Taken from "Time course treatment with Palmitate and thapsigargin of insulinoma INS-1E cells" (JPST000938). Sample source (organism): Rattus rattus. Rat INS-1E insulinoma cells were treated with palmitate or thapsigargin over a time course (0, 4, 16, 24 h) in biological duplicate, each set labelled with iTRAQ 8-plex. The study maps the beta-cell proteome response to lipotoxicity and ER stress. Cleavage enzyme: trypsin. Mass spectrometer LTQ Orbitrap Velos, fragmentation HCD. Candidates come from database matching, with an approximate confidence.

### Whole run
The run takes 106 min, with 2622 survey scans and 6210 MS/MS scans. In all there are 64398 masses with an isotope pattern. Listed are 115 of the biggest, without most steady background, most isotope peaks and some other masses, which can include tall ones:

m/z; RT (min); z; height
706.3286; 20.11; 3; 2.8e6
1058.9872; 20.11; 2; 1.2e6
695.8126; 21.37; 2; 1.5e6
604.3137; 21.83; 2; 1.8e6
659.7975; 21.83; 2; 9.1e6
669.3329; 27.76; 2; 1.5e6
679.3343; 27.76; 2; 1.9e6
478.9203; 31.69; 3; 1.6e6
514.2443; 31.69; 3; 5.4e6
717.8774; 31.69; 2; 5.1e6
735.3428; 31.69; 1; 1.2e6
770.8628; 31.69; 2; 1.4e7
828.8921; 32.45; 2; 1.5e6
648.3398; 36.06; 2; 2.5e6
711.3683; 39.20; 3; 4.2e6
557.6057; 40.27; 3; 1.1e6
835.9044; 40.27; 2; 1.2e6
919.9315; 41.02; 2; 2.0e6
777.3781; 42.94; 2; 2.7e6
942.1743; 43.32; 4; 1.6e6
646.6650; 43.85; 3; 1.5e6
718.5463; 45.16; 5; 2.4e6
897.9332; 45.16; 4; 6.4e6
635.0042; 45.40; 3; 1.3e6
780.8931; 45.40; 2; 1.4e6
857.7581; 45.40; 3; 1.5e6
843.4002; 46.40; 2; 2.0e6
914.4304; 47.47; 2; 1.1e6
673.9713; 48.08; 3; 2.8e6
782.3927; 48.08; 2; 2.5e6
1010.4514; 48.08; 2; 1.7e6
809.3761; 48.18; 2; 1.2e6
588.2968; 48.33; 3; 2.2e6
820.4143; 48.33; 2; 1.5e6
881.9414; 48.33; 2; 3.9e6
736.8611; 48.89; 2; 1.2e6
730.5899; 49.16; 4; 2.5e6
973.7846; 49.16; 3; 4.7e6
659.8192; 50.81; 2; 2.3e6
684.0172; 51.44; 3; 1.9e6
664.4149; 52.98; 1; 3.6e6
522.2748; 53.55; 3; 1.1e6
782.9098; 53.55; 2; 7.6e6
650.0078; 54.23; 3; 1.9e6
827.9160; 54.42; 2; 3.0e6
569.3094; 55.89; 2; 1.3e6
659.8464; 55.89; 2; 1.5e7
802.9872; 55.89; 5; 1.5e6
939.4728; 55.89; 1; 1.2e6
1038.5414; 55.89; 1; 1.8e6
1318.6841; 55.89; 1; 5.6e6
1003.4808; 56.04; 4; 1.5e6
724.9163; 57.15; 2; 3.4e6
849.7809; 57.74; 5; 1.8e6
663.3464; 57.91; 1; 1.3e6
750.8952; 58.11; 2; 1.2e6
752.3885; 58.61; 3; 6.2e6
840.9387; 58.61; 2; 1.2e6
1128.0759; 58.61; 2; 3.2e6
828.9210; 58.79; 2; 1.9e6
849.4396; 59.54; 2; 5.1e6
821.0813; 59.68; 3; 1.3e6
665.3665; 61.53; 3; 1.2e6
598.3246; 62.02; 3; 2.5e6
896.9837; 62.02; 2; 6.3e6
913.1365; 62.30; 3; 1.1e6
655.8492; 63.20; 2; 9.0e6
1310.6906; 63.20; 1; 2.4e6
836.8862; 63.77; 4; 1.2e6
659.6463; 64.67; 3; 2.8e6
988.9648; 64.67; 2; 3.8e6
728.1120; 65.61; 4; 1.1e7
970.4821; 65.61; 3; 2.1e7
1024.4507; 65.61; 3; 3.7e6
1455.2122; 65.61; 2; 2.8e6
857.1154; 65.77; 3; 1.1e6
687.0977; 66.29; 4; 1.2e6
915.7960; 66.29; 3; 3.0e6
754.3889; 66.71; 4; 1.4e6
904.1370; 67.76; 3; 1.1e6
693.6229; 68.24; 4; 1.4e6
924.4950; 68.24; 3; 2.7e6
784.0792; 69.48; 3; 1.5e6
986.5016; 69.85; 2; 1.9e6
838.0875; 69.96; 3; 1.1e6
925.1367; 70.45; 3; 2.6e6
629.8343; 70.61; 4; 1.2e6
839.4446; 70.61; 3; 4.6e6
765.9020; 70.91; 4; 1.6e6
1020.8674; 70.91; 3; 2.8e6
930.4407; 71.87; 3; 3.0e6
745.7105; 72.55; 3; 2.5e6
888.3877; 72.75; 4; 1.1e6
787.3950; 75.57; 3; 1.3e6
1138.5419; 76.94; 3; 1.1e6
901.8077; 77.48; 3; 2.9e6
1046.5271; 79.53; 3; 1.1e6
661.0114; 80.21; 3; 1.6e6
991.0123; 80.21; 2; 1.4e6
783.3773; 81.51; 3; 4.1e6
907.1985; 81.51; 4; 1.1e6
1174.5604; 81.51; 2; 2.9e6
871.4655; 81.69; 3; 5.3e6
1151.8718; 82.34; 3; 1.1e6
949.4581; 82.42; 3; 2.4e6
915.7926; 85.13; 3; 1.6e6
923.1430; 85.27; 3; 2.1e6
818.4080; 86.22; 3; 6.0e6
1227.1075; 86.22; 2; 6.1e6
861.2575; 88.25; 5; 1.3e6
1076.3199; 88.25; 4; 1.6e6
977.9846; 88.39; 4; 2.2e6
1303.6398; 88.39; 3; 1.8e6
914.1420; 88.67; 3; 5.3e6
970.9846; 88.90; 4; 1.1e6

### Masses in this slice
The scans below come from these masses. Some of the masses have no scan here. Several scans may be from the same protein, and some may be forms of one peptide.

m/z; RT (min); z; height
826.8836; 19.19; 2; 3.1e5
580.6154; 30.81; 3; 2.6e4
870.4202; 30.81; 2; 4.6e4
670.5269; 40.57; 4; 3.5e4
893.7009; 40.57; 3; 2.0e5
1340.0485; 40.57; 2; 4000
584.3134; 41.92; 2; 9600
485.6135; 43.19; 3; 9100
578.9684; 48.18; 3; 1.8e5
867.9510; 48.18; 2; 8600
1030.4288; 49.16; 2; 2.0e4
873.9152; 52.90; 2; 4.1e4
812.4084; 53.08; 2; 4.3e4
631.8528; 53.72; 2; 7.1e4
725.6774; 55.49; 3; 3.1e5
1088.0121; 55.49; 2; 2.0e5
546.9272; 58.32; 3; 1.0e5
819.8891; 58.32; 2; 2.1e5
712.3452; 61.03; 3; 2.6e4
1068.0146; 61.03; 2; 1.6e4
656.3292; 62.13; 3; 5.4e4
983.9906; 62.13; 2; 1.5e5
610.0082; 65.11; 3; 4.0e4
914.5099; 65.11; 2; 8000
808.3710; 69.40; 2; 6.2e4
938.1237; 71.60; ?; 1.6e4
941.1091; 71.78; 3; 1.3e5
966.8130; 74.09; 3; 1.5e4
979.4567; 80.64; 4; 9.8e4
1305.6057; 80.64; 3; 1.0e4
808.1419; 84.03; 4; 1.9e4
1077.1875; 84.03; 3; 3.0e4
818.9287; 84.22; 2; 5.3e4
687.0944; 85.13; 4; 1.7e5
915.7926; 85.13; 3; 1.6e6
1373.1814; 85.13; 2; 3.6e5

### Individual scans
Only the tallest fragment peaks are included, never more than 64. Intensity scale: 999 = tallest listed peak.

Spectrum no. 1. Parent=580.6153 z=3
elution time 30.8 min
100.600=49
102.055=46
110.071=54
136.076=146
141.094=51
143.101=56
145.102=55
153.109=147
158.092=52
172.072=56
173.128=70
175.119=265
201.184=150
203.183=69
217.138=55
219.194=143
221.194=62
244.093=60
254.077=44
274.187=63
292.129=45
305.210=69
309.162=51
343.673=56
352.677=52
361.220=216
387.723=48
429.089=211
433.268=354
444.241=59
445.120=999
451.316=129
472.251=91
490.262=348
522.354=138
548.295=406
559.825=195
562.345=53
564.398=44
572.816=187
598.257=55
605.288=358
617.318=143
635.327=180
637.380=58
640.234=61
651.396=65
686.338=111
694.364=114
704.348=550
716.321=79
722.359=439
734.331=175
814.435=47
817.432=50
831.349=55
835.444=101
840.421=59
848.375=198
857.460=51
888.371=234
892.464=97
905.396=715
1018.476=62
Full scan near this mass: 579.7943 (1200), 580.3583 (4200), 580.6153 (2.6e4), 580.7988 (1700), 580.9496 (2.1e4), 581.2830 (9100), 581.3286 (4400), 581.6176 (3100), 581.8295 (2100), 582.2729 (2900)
Assigned peaks: 175.119: y1; 274.187: y2; 361.220: y3; 490.262: y4; 605.288: y5; 734.331: y6; 848.375: y7; 905.396: y8; 1018.476: y9; 433.268: b1; 548.295: b2; 635.327: b3; 722.359: b4; 835.444: b5; 892.464: b6; 158.092: y1-NH3; 472.251: y4-H2O; 716.321: y6-H2O; 831.349: y7-NH3; 888.371: y8-NH3; 617.318: b3-H2O; 704.348: b4-H2O; 817.432: b5-H2O; 694.364: a4; 172.072: internal-GN; 244.093: internal-NE; 102.055: imm(E); 305.210: cleaved tag
Candidates: {"[iTRAQ8plex]-QDSSIGNEDESVR": 0.99}
From: Gem-associated protein 5 (Gemin5, D3ZGD0, Rattus norvegicus)

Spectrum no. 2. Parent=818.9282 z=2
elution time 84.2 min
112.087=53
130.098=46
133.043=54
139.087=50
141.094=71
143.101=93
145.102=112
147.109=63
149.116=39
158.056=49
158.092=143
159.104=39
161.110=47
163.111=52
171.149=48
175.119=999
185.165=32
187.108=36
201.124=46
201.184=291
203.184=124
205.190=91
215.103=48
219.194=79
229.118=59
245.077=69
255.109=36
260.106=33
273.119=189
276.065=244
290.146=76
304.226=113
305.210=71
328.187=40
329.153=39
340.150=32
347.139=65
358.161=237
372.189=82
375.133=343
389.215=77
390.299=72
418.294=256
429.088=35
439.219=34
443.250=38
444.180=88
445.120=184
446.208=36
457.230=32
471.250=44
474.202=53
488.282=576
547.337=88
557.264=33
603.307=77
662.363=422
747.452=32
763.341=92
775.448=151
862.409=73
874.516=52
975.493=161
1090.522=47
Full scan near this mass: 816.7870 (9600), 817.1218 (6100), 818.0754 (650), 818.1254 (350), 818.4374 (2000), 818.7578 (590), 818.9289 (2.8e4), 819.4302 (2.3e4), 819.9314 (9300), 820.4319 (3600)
Assigned peaks: 175.119: y1; 290.146: y2; 389.215: y3; 488.282: y4; 603.307: y5; 763.341: y6; 862.409: y7; 975.493: y8; 1090.522: y9; 418.294: b1; 547.337: b2; 662.363: b3; 775.448: b4; 874.516: b5; 158.092: y1-NH3; 273.119: y2-NH3; 372.189: y3-NH3; 471.250: y4-NH3; 390.299: a1; 747.452: a4; 187.108: internal-DV-CO; 201.124: internal-DL-CO; 215.103: internal-DV; 229.118: internal-DL; 245.077: internal-ED; 260.106: internal-VC[Carbamidomethyl]; 276.065: internal-C[Carbamidomethyl]D; 328.187: internal-DLV; 340.150: internal-EDL-H2O; 358.161: internal-EDL; 375.133: internal-VC[Carbamidomethyl]D; 457.230: internal-EDLV; 474.202: internal-VC[Carbamidomethyl]DV; 112.087: imm(R-NH3); 133.043: imm(C(cam)); 305.210: cleaved tag
Candidates: {"[iTRAQ8plex]-LEDLVC[Carbamidomethyl]DVVDR": 0.99}
From: Asparagine--tRNA ligase, cytoplasmic (Nars1, F1LPV0, Rattus norvegicus)

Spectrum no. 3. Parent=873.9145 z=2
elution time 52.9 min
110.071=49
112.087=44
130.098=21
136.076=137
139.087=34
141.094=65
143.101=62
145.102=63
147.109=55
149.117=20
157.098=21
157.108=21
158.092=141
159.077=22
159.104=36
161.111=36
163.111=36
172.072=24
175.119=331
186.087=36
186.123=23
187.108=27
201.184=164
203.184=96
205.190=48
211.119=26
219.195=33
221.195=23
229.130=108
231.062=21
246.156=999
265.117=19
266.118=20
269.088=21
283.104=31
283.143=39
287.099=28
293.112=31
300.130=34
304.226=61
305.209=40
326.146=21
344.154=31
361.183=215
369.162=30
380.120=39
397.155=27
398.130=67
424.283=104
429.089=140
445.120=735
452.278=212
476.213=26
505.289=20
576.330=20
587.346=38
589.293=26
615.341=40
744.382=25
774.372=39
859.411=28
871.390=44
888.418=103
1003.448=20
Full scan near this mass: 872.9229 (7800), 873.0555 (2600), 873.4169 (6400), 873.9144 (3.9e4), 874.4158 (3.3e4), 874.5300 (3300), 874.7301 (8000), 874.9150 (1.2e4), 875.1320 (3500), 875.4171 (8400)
Assigned peaks: 175.119: y1; 246.156: y2; 361.183: y3; 476.213: y4; 589.293: y5; 774.372: y7; 888.418: y8; 1003.448: y9; 452.278: b1; 615.341: b2; 744.382: b3; 859.411: b4; 157.108: y1-H2O; 158.092: y1-NH3; 229.130: y2-NH3; 344.154: y3-NH3; 871.390: y8-NH3; 424.283: a1; 587.346: a2; 172.072: internal-NG; 186.087: internal-GQ; 231.062: internal-DD; 265.117: internal-YE-CO; 287.099: internal-DNG; 293.112: internal-YE; 300.130: internal-NGQ; 112.087: imm(R-NH3); 136.076: imm(Y); 305.209: cleaved tag
Candidates: {"[iTRAQ8plex]-FYEDNGQLDDAR": 0.99}
From: Pre-mRNA-splicing factor SYF1 (Xab2, Q99PK0, Rattus norvegicus)

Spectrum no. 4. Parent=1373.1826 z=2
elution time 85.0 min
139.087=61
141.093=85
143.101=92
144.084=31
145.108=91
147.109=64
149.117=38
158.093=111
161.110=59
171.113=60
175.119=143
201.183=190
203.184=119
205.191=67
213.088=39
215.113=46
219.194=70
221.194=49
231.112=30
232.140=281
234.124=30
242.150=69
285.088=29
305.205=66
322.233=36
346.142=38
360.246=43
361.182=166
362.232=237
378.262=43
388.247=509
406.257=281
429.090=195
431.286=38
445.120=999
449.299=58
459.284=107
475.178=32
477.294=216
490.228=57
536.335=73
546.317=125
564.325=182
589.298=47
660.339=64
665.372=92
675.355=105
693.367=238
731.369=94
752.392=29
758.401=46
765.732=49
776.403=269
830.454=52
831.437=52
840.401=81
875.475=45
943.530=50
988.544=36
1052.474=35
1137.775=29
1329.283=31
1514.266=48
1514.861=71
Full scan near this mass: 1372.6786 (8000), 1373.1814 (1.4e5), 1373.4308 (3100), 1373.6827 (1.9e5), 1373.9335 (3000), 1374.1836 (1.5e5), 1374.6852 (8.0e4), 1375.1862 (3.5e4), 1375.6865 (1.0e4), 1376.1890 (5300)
Assigned peaks: 175.119: y1; 232.140: y2; 361.182: y3; 490.228: y4; 589.298: y5; 660.339: y6; 731.369: y7; 830.454: y8; 943.530: y9; 406.257: b1; 477.294: b2; 564.325: b3; 693.367: b4; 840.401: b5; 158.093: y1-NH3; 215.113: y2-NH3; 459.284: b2-H2O; 546.317: b3-H2O; 675.355: b4-H2O; 776.403: b5-CH4SO; 875.475: b6-CH4SO; 378.262: a1; 449.299: a2; 536.335: a3; 665.372: a4; 242.150: internal-VAA
Candidates: {"[iTRAQ8plex]-TASEM[Oxidation]VLADDNFSTIVAAVEEGR": 0.99}
From: Sarcoplasmic/endoplasmic reticulum calcium ATPase 2 (Atp2a2, P11507, Rattus norvegicus) (or a close relative)

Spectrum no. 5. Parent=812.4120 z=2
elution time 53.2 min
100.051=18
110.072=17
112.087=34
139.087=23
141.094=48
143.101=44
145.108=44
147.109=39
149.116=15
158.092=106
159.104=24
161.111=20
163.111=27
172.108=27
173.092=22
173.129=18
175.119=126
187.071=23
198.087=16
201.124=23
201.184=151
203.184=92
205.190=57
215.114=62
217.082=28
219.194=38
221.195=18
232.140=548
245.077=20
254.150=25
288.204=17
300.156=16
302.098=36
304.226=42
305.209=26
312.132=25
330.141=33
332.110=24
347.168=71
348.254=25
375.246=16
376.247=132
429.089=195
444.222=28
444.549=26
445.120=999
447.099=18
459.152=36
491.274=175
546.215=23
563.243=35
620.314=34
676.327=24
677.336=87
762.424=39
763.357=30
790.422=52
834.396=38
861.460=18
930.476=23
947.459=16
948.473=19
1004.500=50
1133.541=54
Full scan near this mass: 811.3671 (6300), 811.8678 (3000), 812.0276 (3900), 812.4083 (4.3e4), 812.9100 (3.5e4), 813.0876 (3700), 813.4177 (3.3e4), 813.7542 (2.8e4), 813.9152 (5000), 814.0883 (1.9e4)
Assigned peaks: 175.119: y1; 232.140: y2; 347.168: y3; 563.243: y5; 676.327: y6; 763.357: y7; 834.396: y8; 947.459: y9; 1004.500: y10; 1133.541: y11; 376.247: b1; 491.274: b2; 620.314: b3; 677.336: b4; 790.422: b5; 861.460: b6; 948.473: b7; 158.092: y1-NH3; 215.114: y2-NH3; 330.141: y3-NH3; 546.215: y5-NH3; 930.476: b7-H2O; 348.254: a1; 762.424: a5; 173.129: internal-SL-CO; 187.071: internal-EG; 201.124: internal-SL; 217.082: internal-SE; 245.077: internal-DE; 300.156: internal-EGL; 302.098: internal-DEG; 332.110: internal-SED; 112.087: imm(R-NH3); 305.209: cleaved tag
Candidates: {"[iTRAQ8plex]-ADEGLASLSEDGR": 0.99}
From: Gamma-secretase subunit APH-1 (Aph1a, A0ABK0KYA7, Rattus norvegicus)

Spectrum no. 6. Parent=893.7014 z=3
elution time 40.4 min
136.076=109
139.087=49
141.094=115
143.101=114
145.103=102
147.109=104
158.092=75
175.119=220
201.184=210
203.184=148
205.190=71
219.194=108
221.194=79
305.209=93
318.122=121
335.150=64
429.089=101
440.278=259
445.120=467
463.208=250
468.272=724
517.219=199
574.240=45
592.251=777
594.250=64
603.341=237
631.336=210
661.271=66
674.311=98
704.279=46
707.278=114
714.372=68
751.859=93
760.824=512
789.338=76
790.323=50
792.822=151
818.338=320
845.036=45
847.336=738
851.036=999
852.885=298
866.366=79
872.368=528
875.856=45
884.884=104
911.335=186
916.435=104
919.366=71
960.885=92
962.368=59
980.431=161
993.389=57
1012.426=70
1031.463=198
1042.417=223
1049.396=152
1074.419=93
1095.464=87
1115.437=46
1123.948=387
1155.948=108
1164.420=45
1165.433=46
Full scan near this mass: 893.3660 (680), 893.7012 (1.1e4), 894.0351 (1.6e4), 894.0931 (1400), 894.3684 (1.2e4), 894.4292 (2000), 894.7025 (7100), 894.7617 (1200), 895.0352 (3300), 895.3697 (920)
Assigned peaks: 175.119: y1; 335.150: y2; 463.208: y3; 592.251: y4; 707.278: y5; 911.335: y7; 792.822: y13 2+; 468.272: b1; 631.336: b2; 980.431: b5; 1095.464: b6; 884.884: b12 2+; 158.092: y1-NH3; 318.122: y2-NH3; 574.240: y4-H2O; 790.323: y6-CH4SO; 847.336: y7-CH4SO; 962.368: y8-CH4SO; 1049.396: y9-CH4SO; 1164.420: y10-CH4SO; 760.824: y13-CH4SO 2+; 714.372: b3-CH4SO; 916.435: b5-CH4SO; 1031.463: b6-CH4SO; 440.278: a1; 603.341: a2; 872.368: precursor-CH4SO 3+; 136.076: imm(Y); 305.209: cleaved tag; 1165.433: y10-CH4SO iso1
Candidates: {"[iTRAQ8plex]-YYM[Oxidation]SDDISRDSDGM[Oxidation]DEQC[Carbamidomethyl]R": 0.99}
From: Transcriptional regulator ATRX (Atrx, A0A8I6GFB1, Rattus norvegicus)

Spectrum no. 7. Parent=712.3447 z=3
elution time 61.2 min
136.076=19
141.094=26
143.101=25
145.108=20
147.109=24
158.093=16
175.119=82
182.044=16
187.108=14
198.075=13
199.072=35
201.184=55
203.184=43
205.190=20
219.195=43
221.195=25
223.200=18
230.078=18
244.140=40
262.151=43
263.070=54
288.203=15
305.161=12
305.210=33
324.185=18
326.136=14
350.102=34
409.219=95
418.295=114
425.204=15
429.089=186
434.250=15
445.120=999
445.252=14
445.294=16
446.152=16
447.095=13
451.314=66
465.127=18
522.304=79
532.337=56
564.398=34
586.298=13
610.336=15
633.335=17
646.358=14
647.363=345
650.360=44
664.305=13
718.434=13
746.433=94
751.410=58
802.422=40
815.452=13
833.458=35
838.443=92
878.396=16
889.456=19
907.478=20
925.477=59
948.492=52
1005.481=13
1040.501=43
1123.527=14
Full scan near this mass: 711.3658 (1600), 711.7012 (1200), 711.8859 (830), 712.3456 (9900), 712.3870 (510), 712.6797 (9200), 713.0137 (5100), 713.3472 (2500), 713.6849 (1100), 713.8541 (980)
Assigned peaks: 175.119: y1; 262.151: y2; 409.219: y3; 522.304: y4; 650.360: y5; 751.410: y6; 838.443: y7; 925.477: y8; 1040.501: y9; 418.295: b1; 532.337: b2; 647.363: b3; 746.433: b4; 833.458: b5; 948.492: b6; 158.093: y1-NH3; 244.140: y2-H2O; 633.335: y5-NH3; 1123.527: y10-CH4SO; 815.452: b5-H2O; 718.434: a4; 350.102: internal-SDM[Oxidation]; 465.127: internal-SDM[Oxidation]D; 305.210: cleaved tag
Candidates: {"[iTRAQ8plex]-LNDVSDM[Oxidation]DSSTQIFSR": 0.99}
From: TBC1 domain family member 31 (Tbc1d31, D3ZTA2, Rattus norvegicus)

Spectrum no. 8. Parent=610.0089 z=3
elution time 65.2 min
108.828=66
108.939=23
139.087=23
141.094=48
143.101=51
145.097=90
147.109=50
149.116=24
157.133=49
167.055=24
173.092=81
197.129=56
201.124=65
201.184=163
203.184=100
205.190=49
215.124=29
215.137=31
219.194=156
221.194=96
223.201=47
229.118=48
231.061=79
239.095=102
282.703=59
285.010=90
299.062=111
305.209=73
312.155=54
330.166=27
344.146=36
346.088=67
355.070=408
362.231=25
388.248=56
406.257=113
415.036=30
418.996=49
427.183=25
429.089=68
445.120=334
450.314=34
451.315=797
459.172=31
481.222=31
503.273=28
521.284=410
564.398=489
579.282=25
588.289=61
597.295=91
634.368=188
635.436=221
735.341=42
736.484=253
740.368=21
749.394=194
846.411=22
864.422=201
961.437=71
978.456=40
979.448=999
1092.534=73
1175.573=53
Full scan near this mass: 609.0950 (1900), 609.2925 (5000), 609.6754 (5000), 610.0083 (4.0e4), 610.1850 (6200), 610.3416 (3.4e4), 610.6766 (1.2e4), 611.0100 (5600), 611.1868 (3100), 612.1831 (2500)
Assigned peaks: 451.315: y1; 564.398: y2; 282.703: y2 2+; 635.436: y3; 736.484: y4; 406.257: b1; 521.284: b2; 634.368: b3; 749.394: b4; 864.422: b5; 979.448: b6; 1092.534: b7; 503.273: b2-H2O; 846.411: b5-H2O; 961.437: b6-H2O; 1175.573: b8-H2O; 145.097: internal-TA-CO; 173.092: internal-TA; 197.129: internal-IT-H2O; 201.124: internal-DL-CO; 215.137: internal-IT; 229.118: internal-DL; 231.061: internal-DD; 312.155: internal-DIT-H2O; 330.166: internal-DIT; 344.146: internal-DLD; 346.088: internal-DDD; 459.172: internal-DLDD; 305.209: cleaved tag
Candidates: {"[iTRAQ8plex]-TDLDDDITALK[iTRAQ8plex]": 0.99}
From: Parafibromin (Cdc73, Q4V8C8, Rattus norvegicus)

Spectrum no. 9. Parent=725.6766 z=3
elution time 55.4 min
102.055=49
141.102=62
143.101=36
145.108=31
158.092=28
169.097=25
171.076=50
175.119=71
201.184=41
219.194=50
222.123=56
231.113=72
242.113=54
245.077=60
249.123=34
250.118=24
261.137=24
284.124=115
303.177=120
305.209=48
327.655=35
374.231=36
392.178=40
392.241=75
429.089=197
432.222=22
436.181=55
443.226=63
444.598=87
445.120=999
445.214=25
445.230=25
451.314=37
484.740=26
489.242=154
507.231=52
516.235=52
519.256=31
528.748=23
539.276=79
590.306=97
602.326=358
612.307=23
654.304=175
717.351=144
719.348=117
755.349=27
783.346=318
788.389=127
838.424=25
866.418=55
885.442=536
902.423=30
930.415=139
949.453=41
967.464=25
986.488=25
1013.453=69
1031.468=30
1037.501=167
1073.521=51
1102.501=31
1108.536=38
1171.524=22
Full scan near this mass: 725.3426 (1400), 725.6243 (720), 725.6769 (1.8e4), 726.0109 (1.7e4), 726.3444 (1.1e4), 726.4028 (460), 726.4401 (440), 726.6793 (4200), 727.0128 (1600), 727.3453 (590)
Assigned peaks: 175.119: y1; 303.177: y3; 432.222: y4; 489.242: y5; 602.326: y6; 717.351: y7; 788.389: y8; 885.442: y9; 443.226: y9 2+; 986.488: y10; 1073.521: y11; 392.241: b1; 539.276: b2; 654.304: b3; 783.346: b4; 930.415: b5; 1031.468: b6; 1102.501: b7; 158.092: y1-NH3; 484.740: y10-H2O 2+; 528.748: y11-NH3 2+; 590.306: b3-CH4SO; 719.348: b4-CH4SO; 866.418: b5-CH4SO; 967.464: b6-CH4SO; 1013.453: b6-H2O; 1171.524: b8-H2O; 755.349: a4; 902.423: a5; 141.102: internal-PA-CO; 169.097: internal-PA; 231.113: internal-FT-H2O; 245.077: internal-DE; 249.123: internal-FT; 284.124: internal-PAD; 102.055: imm(E); 305.209: cleaved tag
Candidates: {"[iTRAQ8plex]-SM[Oxidation]DEFTASTPADLGEAGR": 0.99}
From: Wings apart-like protein homolog (Wapl, D4ADT3, Rattus norvegicus)

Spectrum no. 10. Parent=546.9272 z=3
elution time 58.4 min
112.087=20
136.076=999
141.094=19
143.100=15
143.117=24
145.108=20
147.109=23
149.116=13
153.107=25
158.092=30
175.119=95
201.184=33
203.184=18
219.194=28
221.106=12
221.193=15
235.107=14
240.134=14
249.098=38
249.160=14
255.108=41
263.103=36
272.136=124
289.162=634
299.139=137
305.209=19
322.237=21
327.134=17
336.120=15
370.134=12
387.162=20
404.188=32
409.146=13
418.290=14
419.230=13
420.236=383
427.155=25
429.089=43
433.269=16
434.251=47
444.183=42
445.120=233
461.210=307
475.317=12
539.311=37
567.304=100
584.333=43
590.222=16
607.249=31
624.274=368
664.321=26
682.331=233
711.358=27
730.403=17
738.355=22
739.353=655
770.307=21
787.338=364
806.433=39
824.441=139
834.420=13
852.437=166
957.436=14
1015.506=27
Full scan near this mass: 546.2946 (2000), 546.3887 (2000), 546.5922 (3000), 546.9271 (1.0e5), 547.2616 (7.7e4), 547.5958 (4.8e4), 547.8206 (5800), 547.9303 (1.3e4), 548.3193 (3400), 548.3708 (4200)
Assigned peaks: 175.119: y1; 289.162: y2; 404.188: y3; 461.210: y4; 624.274: y5; 787.338: y6; 957.436: y8; 420.236: b1; 567.304: b2; 682.331: b3; 739.353: b4; 852.437: b5; 1015.506: b6; 158.092: y1-NH3; 272.136: y2-NH3; 387.162: y3-NH3; 444.183: y4-NH3; 607.249: y5-NH3; 770.307: y6-NH3; 664.321: b3-H2O; 834.420: b5-H2O; 539.311: a2; 711.358: a4; 824.441: a5; 235.107: internal-FD-CO; 263.103: internal-FD; 299.139: internal-YY-CO; 327.134: internal-YY; 336.120: internal-YGD; 112.087: imm(R-NH3); 136.076: imm(Y); 305.209: cleaved tag
Candidates: {"[iTRAQ8plex]-DFDGIYYGDNR": 0.99}
From: Similar to human chromosome 6 open reading frame 132 (C9h6orf132, A0A8I6A9H1, Rattus norvegicus)

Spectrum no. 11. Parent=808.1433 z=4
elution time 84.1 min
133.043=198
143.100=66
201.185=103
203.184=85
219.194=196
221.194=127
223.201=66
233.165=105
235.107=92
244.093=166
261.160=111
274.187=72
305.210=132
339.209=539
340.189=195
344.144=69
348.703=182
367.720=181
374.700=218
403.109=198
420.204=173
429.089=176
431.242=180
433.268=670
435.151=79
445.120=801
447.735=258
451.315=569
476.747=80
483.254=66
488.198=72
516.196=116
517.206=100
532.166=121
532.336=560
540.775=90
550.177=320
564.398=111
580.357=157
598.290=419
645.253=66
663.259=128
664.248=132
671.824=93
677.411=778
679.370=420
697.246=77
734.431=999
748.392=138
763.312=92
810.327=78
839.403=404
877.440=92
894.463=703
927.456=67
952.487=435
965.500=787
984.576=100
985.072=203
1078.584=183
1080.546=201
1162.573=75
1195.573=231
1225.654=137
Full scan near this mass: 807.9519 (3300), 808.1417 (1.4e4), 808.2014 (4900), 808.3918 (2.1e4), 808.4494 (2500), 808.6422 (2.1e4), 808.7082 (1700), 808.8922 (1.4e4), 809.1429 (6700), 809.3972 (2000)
Assigned peaks: 451.315: y1; 580.357: y2; 677.411: y3; 339.209: y3 2+; 734.431: y4; 367.720: y4 2+; 894.463: y5; 447.735: y5 2+; 965.500: y6; 483.254: y6 2+; 1078.584: y7; 1225.654: y8; 433.268: b1; 532.336: b2; 679.370: b3; 839.403: b4; 952.487: b5; 1080.546: b6; 1195.573: b7; 877.440: y5-NH3; 233.165: internal-IF-CO; 244.093: internal-QD; 261.160: internal-IF; 344.144: internal-DDI; 403.109: internal-GDDD; 435.151: internal-FGDD; 517.206: internal-C[Carbamidomethyl]LQD; 133.043: imm(C(cam)); 305.210: cleaved tag
Candidates: {"[iTRAQ8plex]-QVM[Oxidation]C[Carbamidomethyl]LQDFFGDDDIFIAC[Carbamidomethyl]GPEK[iTRAQ8plex]": 0.99}
From: Serine/threonine-protein kinase DCLK1 (Dclk1, A0A8I5ZWQ8, Rattus norvegicus)

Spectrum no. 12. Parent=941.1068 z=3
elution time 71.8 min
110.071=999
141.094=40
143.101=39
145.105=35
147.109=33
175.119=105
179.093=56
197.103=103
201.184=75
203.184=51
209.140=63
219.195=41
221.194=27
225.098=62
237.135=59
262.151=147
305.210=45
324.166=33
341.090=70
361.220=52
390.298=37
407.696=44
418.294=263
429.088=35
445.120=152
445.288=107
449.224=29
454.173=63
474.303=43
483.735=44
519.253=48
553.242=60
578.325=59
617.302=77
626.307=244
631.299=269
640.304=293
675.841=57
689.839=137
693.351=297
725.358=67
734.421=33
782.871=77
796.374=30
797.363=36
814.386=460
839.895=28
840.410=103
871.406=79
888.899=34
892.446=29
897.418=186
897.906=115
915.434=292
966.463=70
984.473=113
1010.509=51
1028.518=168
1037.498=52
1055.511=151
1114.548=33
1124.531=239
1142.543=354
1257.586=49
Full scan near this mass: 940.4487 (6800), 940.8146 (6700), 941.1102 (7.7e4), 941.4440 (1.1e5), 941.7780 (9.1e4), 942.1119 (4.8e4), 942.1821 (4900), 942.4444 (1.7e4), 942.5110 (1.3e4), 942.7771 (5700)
Assigned peaks: 175.119: y1; 262.151: y2; 361.220: y3; 474.303: y4; 814.386: y6; 407.696: y6 2+; 915.434: y7; 1028.518: y8; 1257.586: y10; 418.294: b1; 578.325: b2; 693.351: b3; 984.473: b6; 1055.511: b7; 1142.543: b8; 640.304: b9 2+; 689.839: b10 2+; 725.358: b11 2+; 782.871: b12 2+; 839.895: b13 2+; 796.374: y6-H2O; 797.363: y6-NH3; 1010.509: y8-H2O; 966.463: b6-H2O; 1037.498: b7-H2O; 1124.531: b8-H2O; 631.299: b9-H2O 2+; 888.899: b14-NH3 2+; 390.298: a1; 1114.548: a8; 197.103: internal-SH-CO; 209.140: internal-HV-CO; 225.098: internal-SH; 237.135: internal-HV; 324.166: internal-SHV; 341.090: internal-PY[Phospho]; 454.173: internal-PY[Phospho]L; 553.242: internal-PY[Phospho]LV; 110.071: imm(H); 305.210: cleaved tag
Candidates: {"[iTRAQ8plex]-LC[Carbamidomethyl]DFGSASHVADNDITPY[Phospho]LVSR": 0.99}
From: Serine/threonine-protein kinase PRP4 homolog (Prp4k, Q5RKH1, Rattus norvegicus)

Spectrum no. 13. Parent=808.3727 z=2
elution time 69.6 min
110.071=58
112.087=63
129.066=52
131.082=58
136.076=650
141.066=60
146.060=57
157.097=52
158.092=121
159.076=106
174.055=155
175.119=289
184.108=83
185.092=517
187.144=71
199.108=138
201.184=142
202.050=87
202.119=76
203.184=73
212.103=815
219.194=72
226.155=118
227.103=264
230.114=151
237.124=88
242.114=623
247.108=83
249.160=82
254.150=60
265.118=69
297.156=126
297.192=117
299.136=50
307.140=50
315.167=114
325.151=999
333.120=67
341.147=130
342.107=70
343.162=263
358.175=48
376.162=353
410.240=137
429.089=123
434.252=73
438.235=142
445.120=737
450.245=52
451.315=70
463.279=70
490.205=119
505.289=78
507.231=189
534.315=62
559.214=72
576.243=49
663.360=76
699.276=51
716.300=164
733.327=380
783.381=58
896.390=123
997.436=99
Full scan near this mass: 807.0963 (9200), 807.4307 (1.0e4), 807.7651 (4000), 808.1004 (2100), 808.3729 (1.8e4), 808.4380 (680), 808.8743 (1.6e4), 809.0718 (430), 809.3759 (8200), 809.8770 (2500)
Assigned peaks: none
Candidates: unknown

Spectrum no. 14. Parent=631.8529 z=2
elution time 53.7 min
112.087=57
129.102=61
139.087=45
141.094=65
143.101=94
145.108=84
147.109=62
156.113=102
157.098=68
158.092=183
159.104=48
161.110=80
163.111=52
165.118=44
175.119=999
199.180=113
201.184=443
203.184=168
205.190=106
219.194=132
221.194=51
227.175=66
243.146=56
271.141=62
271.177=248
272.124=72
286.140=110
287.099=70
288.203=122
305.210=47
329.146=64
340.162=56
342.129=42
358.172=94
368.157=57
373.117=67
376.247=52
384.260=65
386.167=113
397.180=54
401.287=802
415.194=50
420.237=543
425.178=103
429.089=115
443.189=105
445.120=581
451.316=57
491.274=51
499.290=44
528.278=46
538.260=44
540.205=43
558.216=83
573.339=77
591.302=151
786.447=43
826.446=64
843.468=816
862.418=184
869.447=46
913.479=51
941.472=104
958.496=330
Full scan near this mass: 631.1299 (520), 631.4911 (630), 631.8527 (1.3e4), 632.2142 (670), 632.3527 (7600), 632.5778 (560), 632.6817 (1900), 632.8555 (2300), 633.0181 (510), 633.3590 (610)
Assigned peaks: 175.119: y1; 288.203: y2; 401.287: y3; 573.339: y5; 786.447: y8; 843.468: y9; 420.237: b1; 591.302: b4; 862.418: b7; 158.092: y1-NH3; 271.177: y2-NH3; 384.260: y3-NH3; 499.290: y4-NH3; 826.446: y9-NH3; 129.102: internal-GV-CO; 157.098: internal-GV; 199.180: internal-IL-CO; 227.175: internal-IL; 271.141: internal-GGGV; 272.124: internal-VGD; 286.140: internal-GDI; 329.146: internal-GVGD; 112.087: imm(R-NH3); 305.210: cleaved tag
Candidates: {"[iTRAQ8plex]-N[Deamidated]GGGVGDILR": 0.99}
From: Inositol 1,4,5-trisphosphate-gated calcium channel ITPR3 (Itpr3, Q63269, Rattus norvegicus)

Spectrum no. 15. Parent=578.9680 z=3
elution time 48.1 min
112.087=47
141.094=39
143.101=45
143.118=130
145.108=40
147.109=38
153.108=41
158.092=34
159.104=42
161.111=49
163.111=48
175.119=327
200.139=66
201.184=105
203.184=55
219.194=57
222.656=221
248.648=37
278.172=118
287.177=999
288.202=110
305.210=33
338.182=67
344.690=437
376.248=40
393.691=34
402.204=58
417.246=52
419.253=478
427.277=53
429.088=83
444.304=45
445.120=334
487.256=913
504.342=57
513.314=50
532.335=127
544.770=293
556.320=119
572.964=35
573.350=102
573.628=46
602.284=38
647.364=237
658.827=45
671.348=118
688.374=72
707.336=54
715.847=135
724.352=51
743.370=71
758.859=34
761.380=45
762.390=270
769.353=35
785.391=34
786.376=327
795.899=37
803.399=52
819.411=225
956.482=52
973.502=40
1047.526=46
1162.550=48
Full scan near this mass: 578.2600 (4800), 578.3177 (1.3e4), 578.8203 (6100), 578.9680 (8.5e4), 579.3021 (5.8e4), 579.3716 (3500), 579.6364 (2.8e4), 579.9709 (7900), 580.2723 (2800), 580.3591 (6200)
Assigned peaks: 175.119: y1; 288.202: y2; 444.304: y3; 222.656: y3 2+; 573.350: y4; 287.177: y4 2+; 688.374: y5; 344.690: y5 2+; 803.399: y6; 402.204: y6 2+; 973.502: y8; 487.256: y8 2+; 544.770: y9 2+; 602.284: y10 2+; 658.827: y11 2+; 419.253: b1; 532.335: b2; 647.364: b3; 762.390: b4; 819.411: b5; 1047.526: b7; 1162.550: b8; 724.352: b10 2+; 158.092: y1-NH3; 427.277: y3-NH3; 556.320: y4-NH3; 278.172: y4-H2O 2+; 671.348: y5-NH3; 785.391: y6-H2O; 786.376: y6-NH3; 393.691: y6-NH3 2+; 956.482: y8-NH3; 504.342: a2; 572.964: precursor-H2O 3+; 112.087: imm(R-NH3); 305.210: cleaved tag
Candidates: {"[iTRAQ8plex]-NLDDGIDDERLR": 0.99}
From: Polyadenylate-binding protein 1 (Pabpc1, Q9EPH8, Rattus norvegicus)

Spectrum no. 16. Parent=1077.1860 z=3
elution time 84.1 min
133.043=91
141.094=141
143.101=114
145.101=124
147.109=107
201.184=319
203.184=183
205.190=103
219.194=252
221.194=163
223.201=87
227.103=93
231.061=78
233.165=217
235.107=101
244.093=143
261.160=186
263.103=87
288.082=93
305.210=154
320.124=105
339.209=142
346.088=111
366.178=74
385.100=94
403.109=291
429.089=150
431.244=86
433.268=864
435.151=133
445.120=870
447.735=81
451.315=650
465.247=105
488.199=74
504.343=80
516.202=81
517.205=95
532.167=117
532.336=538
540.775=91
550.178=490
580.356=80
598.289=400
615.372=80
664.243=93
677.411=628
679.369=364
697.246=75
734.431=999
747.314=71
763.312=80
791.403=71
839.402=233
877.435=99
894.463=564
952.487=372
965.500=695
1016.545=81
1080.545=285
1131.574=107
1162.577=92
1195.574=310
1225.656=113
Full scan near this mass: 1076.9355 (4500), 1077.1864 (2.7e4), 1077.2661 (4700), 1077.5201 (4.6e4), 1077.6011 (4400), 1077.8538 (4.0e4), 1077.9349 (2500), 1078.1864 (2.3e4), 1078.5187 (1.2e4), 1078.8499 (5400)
The same neutral mass as scan 11, in a different charge state and at about the same time. Recurring here: that scan's y2, y3, y3 2+, y4, y5, y5 2+, y6 and y8.
Assigned peaks: 451.315: y1; 580.356: y2; 677.411: y3; 339.209: y3 2+; 734.431: y4; 894.463: y5; 447.735: y5 2+; 965.500: y6; 1225.656: y8; 433.268: b1; 532.336: b2; 679.369: b3; 839.402: b4; 952.487: b5; 1080.545: b6; 1195.574: b7; 877.435: y5-NH3; 615.372: b3-CH4SO; 1016.545: b6-CH4SO; 1131.574: b7-CH4SO; 504.343: a2; 227.103: internal-PE; 231.061: internal-DD; 233.165: internal-IF-CO; 235.107: internal-DF-CO; 244.093: internal-QD; 261.160: internal-IF; 263.103: internal-DF; 288.082: internal-GDD; 320.124: internal-FGD; 346.088: internal-DDD; 403.109: internal-GDDD; 435.151: internal-FGDD; 517.205: internal-C[Carbamidomethyl]LQD; 133.043: imm(C(cam)); 305.210: cleaved tag
Candidates: {"[iTRAQ8plex]-QVM[Oxidation]C[Carbamidomethyl]LQDFFGDDDIFIAC[Carbamidomethyl]GPEK[iTRAQ8plex]": 0.99}
From: Serine/threonine-protein kinase DCLK1 (Dclk1, A0A8I5ZWQ8, Rattus norvegicus)

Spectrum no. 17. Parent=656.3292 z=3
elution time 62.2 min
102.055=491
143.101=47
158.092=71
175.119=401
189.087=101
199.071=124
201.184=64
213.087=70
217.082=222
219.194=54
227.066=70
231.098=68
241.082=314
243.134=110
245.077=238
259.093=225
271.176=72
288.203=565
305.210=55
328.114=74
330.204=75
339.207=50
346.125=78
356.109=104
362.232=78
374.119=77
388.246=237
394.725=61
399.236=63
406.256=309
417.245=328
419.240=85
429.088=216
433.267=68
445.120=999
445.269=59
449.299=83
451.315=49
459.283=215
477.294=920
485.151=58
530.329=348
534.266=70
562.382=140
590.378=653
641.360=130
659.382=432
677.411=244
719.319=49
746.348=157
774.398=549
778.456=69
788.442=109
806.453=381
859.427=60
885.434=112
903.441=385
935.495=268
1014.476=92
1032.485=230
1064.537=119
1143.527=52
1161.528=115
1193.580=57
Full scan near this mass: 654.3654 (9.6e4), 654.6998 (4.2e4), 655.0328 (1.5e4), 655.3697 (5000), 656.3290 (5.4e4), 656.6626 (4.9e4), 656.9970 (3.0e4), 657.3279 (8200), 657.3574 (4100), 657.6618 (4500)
Assigned peaks: 175.119: y1; 288.203: y2; 417.245: y3; 530.329: y4; 659.382: y5; 774.398: y6; 903.441: y7; 1032.485: y8; 1161.528: y9; 406.256: b1; 477.294: b2; 590.378: b3; 677.411: b4; 806.453: b5; 935.495: b6; 1064.537: b7; 1193.580: b8; 158.092: y1-NH3; 271.176: y2-NH3; 399.236: y3-H2O; 641.360: y5-H2O; 885.434: y7-H2O; 1014.476: y8-H2O; 1143.527: y9-H2O; 459.283: b2-H2O; 788.442: b5-H2O; 449.299: a2; 562.382: a3; 778.456: a5; 189.087: internal-SE-CO; 199.071: internal-SE-H2O; 217.082: internal-SE; 227.066: internal-ED-H2O; 231.098: internal-EE-CO; 241.082: internal-EE-H2O; 243.134: internal-EL; 245.077: internal-ED; 259.093: internal-EE; 328.114: internal-SEE-H2O; 346.125: internal-SEE; 356.109: internal-EED-H2O; 374.119: internal-EED; 102.055: imm(E); 305.210: cleaved tag
Candidates: {"[iTRAQ8plex]-TALSEEEEDELELR": 0.99}
From: Midasin (Mdn1, A0A0G2K9L9, Rattus norvegicus)

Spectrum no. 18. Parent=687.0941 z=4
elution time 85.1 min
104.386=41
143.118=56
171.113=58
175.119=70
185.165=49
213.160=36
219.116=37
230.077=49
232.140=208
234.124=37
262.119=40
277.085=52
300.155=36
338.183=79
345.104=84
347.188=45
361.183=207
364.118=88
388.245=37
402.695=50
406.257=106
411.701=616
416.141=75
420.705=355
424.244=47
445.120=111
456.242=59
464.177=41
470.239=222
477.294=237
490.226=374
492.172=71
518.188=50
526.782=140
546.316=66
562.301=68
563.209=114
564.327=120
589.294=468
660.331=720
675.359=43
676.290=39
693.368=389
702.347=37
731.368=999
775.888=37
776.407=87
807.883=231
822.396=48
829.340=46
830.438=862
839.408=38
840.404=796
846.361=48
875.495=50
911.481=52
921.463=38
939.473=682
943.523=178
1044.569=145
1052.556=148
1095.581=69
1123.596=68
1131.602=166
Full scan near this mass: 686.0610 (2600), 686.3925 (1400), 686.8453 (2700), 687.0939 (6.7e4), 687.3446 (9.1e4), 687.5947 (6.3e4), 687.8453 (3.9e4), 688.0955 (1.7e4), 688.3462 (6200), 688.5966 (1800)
The same neutral mass as scan 4, at another charge and at about the same time. Shared peaks include scan 4's y2, y3, y4, y5, y6, y7, y8 and y9.
Assigned peaks: 175.119: y1; 232.140: y2; 361.183: y3; 490.226: y4; 589.294: y5; 660.331: y6; 731.368: y7; 830.438: y8; 943.523: y9; 1044.569: y10; 1131.602: y11; 406.257: b1; 477.294: b2; 564.327: b3; 693.368: b4; 840.404: b5; 939.473: b6; 1052.556: b7; 1123.596: b8; 546.316: b3-H2O; 675.359: b4-H2O; 776.407: b5-CH4SO; 822.396: b5-H2O; 921.463: b6-H2O; 911.481: a6; 143.118: internal-VA-CO; 171.113: internal-VA; 185.165: internal-VL-CO; 213.160: internal-VL; 230.077: internal-DN; 234.124: internal-NF-CO; 262.119: internal-NF; 277.085: internal-EM[Oxidation]; 300.155: internal-LAD; 345.104: internal-DDN; 364.118: internal-SEM[Oxidation]; 416.141: internal-ADDN; 464.177: internal-DNFS; 492.172: internal-DDNF
Candidates: {"[iTRAQ8plex]-TASEM[Oxidation]VLADDNFSTIVAAVEEGR": 0.99}
From: Sarcoplasmic/endoplasmic reticulum calcium ATPase 2 (Atp2a2, P11507, Rattus norvegicus) (or a close relative)

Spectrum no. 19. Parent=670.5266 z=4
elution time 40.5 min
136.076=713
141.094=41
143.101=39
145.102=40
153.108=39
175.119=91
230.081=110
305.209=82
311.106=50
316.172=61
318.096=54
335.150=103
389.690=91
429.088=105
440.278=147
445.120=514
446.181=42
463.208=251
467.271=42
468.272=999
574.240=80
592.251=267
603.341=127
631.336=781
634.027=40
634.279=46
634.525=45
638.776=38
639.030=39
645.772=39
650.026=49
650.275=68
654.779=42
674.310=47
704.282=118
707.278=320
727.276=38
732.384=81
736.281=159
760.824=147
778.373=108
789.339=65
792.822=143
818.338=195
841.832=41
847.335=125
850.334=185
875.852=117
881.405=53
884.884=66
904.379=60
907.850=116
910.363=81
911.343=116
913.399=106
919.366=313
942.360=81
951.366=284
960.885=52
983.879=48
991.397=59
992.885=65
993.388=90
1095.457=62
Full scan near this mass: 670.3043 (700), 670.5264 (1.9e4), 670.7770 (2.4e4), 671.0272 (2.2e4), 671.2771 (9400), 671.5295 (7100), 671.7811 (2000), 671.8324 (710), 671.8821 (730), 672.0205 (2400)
The same neutral mass as scan 6, in a different charge state and at about the same time. Recurring here: that scan's b12 2+, y1, y2, y3, y4, y5, y7 and y13 2+.
Assigned peaks: 175.119: y1; 335.150: y2; 463.208: y3; 592.251: y4; 707.278: y5; 911.343: y7; 736.281: y12 2+; 792.822: y13 2+; 850.334: y14 2+; 907.850: y15 2+; 951.366: y16 2+; 468.272: b1; 631.336: b2; 778.373: b3; 1095.457: b6; 884.884: b12 2+; 913.399: b13 2+; 446.181: y3-NH3; 574.240: y4-H2O; 847.335: y7-CH4SO; 704.282: y12-CH4SO 2+; 727.276: y12-H2O 2+; 760.824: y13-CH4SO 2+; 818.338: y14-CH4SO 2+; 875.852: y15-CH4SO 2+; 919.366: y16-CH4SO 2+; 942.360: y16-H2O 2+; 440.278: a1; 603.341: a2; 311.106: internal-YM[Oxidation]; 318.096: internal-SDD; 136.076: imm(Y); 305.209: cleaved tag
Candidates: {"[iTRAQ8plex]-YYM[Oxidation]SDDISRDSDGM[Oxidation]DEQC[Carbamidomethyl]R": 0.99}
From: Transcriptional regulator ATRX (Atrx, A0A8I6GFB1, Rattus norvegicus)

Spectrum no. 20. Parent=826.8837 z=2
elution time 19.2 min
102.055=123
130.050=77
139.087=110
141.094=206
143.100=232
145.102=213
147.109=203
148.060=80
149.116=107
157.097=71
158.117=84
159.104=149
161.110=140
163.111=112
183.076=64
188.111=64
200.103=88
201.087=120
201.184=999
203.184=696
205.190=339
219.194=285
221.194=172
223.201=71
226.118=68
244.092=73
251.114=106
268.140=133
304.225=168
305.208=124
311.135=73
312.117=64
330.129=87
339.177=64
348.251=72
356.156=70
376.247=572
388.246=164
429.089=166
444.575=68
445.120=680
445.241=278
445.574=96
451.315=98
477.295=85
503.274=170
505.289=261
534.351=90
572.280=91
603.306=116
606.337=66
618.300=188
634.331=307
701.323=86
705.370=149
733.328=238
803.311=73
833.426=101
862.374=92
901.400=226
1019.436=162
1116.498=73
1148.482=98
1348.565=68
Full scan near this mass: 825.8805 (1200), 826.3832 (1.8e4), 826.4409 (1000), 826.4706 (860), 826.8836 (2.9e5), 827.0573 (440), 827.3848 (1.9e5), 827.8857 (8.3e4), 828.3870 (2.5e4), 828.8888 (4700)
Assigned peaks: 148.060: y1; 1019.436: y9; 1148.482: y10; 376.247: b1; 505.289: b2; 634.331: b3; 705.370: b4; 833.426: b5; 603.306: b8 2+; 130.050: y1-H2O; 803.311: y7-NH3; 348.251: a1; 477.295: a2; 606.337: a3; 312.117: internal-EEA-H2O; 330.129: internal-EEA; 102.055: imm(E); 305.208: cleaved tag
Candidates: {"[iTRAQ8plex]-AEEAQRTDNEGE": 0.99}
From: High mobility group nucleosome-binding domain-containing protein 3 (Hmgn3, A0ABK0LI31, Rattus norvegicus)

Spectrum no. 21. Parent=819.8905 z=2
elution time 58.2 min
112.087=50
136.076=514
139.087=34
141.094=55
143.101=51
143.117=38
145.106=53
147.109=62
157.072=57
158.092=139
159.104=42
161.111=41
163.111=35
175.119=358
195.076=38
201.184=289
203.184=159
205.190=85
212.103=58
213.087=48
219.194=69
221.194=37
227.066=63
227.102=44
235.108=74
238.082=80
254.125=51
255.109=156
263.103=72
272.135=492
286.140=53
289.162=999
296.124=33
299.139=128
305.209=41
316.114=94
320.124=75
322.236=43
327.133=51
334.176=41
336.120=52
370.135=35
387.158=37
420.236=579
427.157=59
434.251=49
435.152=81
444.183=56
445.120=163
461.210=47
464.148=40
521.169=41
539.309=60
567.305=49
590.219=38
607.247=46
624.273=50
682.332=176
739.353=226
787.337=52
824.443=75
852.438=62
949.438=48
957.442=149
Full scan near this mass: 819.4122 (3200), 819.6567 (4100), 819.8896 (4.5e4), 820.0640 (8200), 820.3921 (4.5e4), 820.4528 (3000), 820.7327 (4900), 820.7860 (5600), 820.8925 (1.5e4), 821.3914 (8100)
Same neutral mass as scan 10, at another charge and at about the same time. The peaks in common include scan 10's b4, b5, y1, y2, y4, y5, y6 and y8.
Assigned peaks: 175.119: y1; 289.162: y2; 461.210: y4; 624.273: y5; 787.337: y6; 957.442: y8; 420.236: b1; 567.305: b2; 682.332: b3; 739.353: b4; 852.438: b5; 158.092: y1-NH3; 272.135: y2-NH3; 387.158: y3-NH3; 444.183: y4-NH3; 607.247: y5-NH3; 539.309: a2; 824.443: a5; 235.108: internal-FD-CO; 263.103: internal-FD; 286.140: internal-DGI; 299.139: internal-YY-CO; 320.124: internal-FDG; 327.133: internal-YY; 334.176: internal-GIY; 336.120: internal-YGD; 112.087: imm(R-NH3); 136.076: imm(Y); 305.209: cleaved tag
Candidates: {"[iTRAQ8plex]-DFDGIYYGDNR": 0.99}
From: Similar to human chromosome 6 open reading frame 132 (C9h6orf132, A0A8I6A9H1, Rattus norvegicus)

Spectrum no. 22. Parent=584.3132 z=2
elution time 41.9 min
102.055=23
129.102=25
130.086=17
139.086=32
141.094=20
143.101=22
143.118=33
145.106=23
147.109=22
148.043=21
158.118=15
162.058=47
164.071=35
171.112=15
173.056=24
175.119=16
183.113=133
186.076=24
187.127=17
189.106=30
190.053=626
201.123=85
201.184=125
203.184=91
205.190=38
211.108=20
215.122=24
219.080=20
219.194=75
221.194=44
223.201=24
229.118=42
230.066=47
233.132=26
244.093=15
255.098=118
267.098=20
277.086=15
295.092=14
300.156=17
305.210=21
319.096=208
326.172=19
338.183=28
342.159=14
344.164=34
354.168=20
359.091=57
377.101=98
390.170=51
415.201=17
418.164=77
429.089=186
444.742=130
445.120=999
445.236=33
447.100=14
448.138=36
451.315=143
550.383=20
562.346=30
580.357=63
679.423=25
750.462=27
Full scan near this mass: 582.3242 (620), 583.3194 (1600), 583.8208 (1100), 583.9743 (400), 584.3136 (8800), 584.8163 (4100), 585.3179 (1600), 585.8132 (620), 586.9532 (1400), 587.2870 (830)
Assigned peaks: 451.315: y1; 580.357: y2; 679.423: y3; 750.462: y4; 190.053: b1; 319.096: b2; 418.164: b3; 562.346: y2-H2O; 255.098: b2-CH4SO; 354.168: b3-CH4SO; 162.058: a1; 390.170: a3; 300.156: internal-EVA; 102.055: imm(E); 305.210: cleaved tag
Candidates: {"[Acetyl]-M[Oxidation]EVAVEK[iTRAQ8plex]": 0.99}
From: RING-type E3 ubiquitin transferase (Trim24, A6IEQ8, Rattus norvegicus)

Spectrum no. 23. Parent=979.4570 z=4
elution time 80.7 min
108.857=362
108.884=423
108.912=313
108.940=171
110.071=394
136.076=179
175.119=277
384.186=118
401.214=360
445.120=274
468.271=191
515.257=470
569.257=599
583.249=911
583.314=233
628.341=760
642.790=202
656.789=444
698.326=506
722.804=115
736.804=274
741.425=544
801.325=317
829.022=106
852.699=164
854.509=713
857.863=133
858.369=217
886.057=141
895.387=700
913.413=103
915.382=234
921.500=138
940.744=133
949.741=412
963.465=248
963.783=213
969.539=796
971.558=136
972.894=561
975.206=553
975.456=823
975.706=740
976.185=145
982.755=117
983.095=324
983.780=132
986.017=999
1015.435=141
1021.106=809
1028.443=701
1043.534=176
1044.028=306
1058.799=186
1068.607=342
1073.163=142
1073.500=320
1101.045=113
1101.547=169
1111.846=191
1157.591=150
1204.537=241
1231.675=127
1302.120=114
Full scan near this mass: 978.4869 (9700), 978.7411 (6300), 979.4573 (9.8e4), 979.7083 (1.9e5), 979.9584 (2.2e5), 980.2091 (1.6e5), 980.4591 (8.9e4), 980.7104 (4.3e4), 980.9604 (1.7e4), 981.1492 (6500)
Assigned peaks: 175.119: y1; 401.214: y3; 515.257: y4; 628.341: y5; 741.425: y6; 854.509: y7; 969.539: y8; 1068.607: y9; 1231.675: y10; 921.500: y16 2+; 986.017: y17 2+; 1043.534: y18 2+; 1101.045: y19 2+; 1157.591: y20 2+; 1302.120: y22 2+; 1073.163: y27 3+; 468.271: b1; 698.326: b3; 913.413: b5; 1028.443: b6; 583.249: b7 2+; 656.789: b8 2+; 736.804: b9 2+; 801.325: b10 2+; 857.863: b11 2+; 915.382: b12 2+; 972.894: b13 2+; 829.022: b18 3+; 852.699: b19 3+; 895.387: b20 3+; 949.741: b21 3+; 982.755: b22 3+; 1021.106: b23 3+; 1058.799: b24 3+; 384.186: y3-NH3; 975.206: precursor-NH3 4+; 110.071: imm(H); 136.076: imm(Y); 858.369: b11 2+ iso1; 975.456: precursor-NH3 4+ iso1; 975.706: precursor-NH3 4+ iso2; 983.095: b22 3+ iso1; 1044.028: y18 2+ iso1; 1073.500: y27 3+ iso1; 1101.547: y19 2+ iso1
Candidates: {"[iTRAQ8plex]-YDDSQDHFC[Carbamidomethyl]ELDDERSPAAQYVDLLLNPER": 0.99}
From: Endoplasmic reticulum oxidoreductase 1 beta (Ero1b, A0A8I6A3H1, Rattus norvegicus)

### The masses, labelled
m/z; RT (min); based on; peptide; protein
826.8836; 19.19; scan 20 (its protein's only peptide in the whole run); [iTRAQ8plex]-AEEAQRTDNEGE; Hmgn3 (rests on one peptide)
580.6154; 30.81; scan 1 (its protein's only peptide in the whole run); [iTRAQ8plex]-QDSSIGNEDESVR; Gemin5 (rests on one peptide)
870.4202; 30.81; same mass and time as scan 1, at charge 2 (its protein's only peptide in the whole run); [iTRAQ8plex]-QDSSIGNEDESVR; Gemin5 (rests on one peptide)
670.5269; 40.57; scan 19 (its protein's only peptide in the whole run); [iTRAQ8plex]-YYM[Oxidation]SDDISRDSDGM[Oxidation]DEQC[Carbamidomethyl]R; Atrx (rests on one peptide)
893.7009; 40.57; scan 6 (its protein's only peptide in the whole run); [iTRAQ8plex]-YYM[Oxidation]SDDISRDSDGM[Oxidation]DEQC[Carbamidomethyl]R; Atrx (rests on one peptide)
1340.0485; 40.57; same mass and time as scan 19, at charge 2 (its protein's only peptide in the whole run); [iTRAQ8plex]-YYM[Oxidation]SDDISRDSDGM[Oxidation]DEQC[Carbamidomethyl]R; Atrx (rests on one peptide)
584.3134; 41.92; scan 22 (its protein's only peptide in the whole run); [Acetyl]-M[Oxidation]EVAVEK[iTRAQ8plex]; Trim24 (rests on one peptide)
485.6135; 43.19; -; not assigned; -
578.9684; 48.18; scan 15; [iTRAQ8plex]-NLDDGIDDERLR; Pabpc1
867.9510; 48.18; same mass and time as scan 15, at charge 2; [iTRAQ8plex]-NLDDGIDDERLR; Pabpc1
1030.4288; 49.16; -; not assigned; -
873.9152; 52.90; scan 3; [iTRAQ8plex]-FYEDNGQLDDAR; Xab2
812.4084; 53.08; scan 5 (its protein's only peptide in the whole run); [iTRAQ8plex]-ADEGLASLSEDGR; Aph1a (rests on one peptide)
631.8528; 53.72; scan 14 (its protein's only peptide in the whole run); [iTRAQ8plex]-N[Deamidated]GGGVGDILR; Itpr3 (rests on one peptide)
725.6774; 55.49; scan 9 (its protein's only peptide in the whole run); [iTRAQ8plex]-SM[Oxidation]DEFTASTPADLGEAGR; Wapl (rests on one peptide)
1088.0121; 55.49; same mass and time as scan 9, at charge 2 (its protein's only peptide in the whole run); [iTRAQ8plex]-SM[Oxidation]DEFTASTPADLGEAGR; Wapl (rests on one peptide)
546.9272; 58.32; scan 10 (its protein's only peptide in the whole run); [iTRAQ8plex]-DFDGIYYGDNR; C9h6orf132 (rests on one peptide)
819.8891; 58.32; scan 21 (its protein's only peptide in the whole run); [iTRAQ8plex]-DFDGIYYGDNR; C9h6orf132 (rests on one peptide)
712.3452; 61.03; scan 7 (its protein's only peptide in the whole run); [iTRAQ8plex]-LNDVSDM[Oxidation]DSSTQIFSR; Tbc1d31 (rests on one peptide)
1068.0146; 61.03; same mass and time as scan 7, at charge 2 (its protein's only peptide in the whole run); [iTRAQ8plex]-LNDVSDM[Oxidation]DSSTQIFSR; Tbc1d31 (rests on one peptide)
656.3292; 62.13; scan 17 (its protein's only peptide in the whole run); [iTRAQ8plex]-TALSEEEEDELELR; Mdn1 (rests on one peptide)
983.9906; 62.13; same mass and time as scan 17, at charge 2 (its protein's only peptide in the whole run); [iTRAQ8plex]-TALSEEEEDELELR; Mdn1 (rests on one peptide)
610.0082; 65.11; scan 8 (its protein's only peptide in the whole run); [iTRAQ8plex]-TDLDDDITALK[iTRAQ8plex]; Cdc73 (rests on one peptide)
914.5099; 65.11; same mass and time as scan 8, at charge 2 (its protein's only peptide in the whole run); [iTRAQ8plex]-TDLDDDITALK[iTRAQ8plex]; Cdc73 (rests on one peptide)
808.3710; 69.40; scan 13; not assigned; -
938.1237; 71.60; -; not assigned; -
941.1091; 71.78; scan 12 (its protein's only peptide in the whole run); [iTRAQ8plex]-LC[Carbamidomethyl]DFGSASHVADNDITPY[Phospho]LVSR; Prp4k (rests on one peptide)
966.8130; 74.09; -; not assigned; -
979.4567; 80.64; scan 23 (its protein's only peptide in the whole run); [iTRAQ8plex]-YDDSQDHFC[Carbamidomethyl]ELDDERSPAAQYVDLLLNPER; Ero1b (rests on one peptide)
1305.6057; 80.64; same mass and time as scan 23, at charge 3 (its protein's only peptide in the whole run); [iTRAQ8plex]-YDDSQDHFC[Carbamidomethyl]ELDDERSPAAQYVDLLLNPER; Ero1b (rests on one peptide)
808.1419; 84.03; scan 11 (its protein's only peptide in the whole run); [iTRAQ8plex]-QVM[Oxidation]C[Carbamidomethyl]LQDFFGDDDIFIAC[Carbamidomethyl]GPEK[iTRAQ8plex]; Dclk1 (rests on one peptide)
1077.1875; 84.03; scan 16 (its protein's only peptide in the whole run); [iTRAQ8plex]-QVM[Oxidation]C[Carbamidomethyl]LQDFFGDDDIFIAC[Carbamidomethyl]GPEK[iTRAQ8plex]; Dclk1 (rests on one peptide)
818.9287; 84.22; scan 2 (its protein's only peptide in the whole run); [iTRAQ8plex]-LEDLVC[Carbamidomethyl]DVVDR; Nars1 (rests on one peptide)
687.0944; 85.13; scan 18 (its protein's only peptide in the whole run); [iTRAQ8plex]-TASEM[Oxidation]VLADDNFSTIVAAVEEGR; Atp2a2 (or a close relative) (rests on one peptide)
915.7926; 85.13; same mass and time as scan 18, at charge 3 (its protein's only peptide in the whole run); [iTRAQ8plex]-TASEM[Oxidation]VLADDNFSTIVAAVEEGR; Atp2a2 (or a close relative) (rests on one peptide)
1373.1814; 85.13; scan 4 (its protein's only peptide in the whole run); [iTRAQ8plex]-TASEM[Oxidation]VLADDNFSTIVAAVEEGR; Atp2a2 (or a close relative) (rests on one peptide)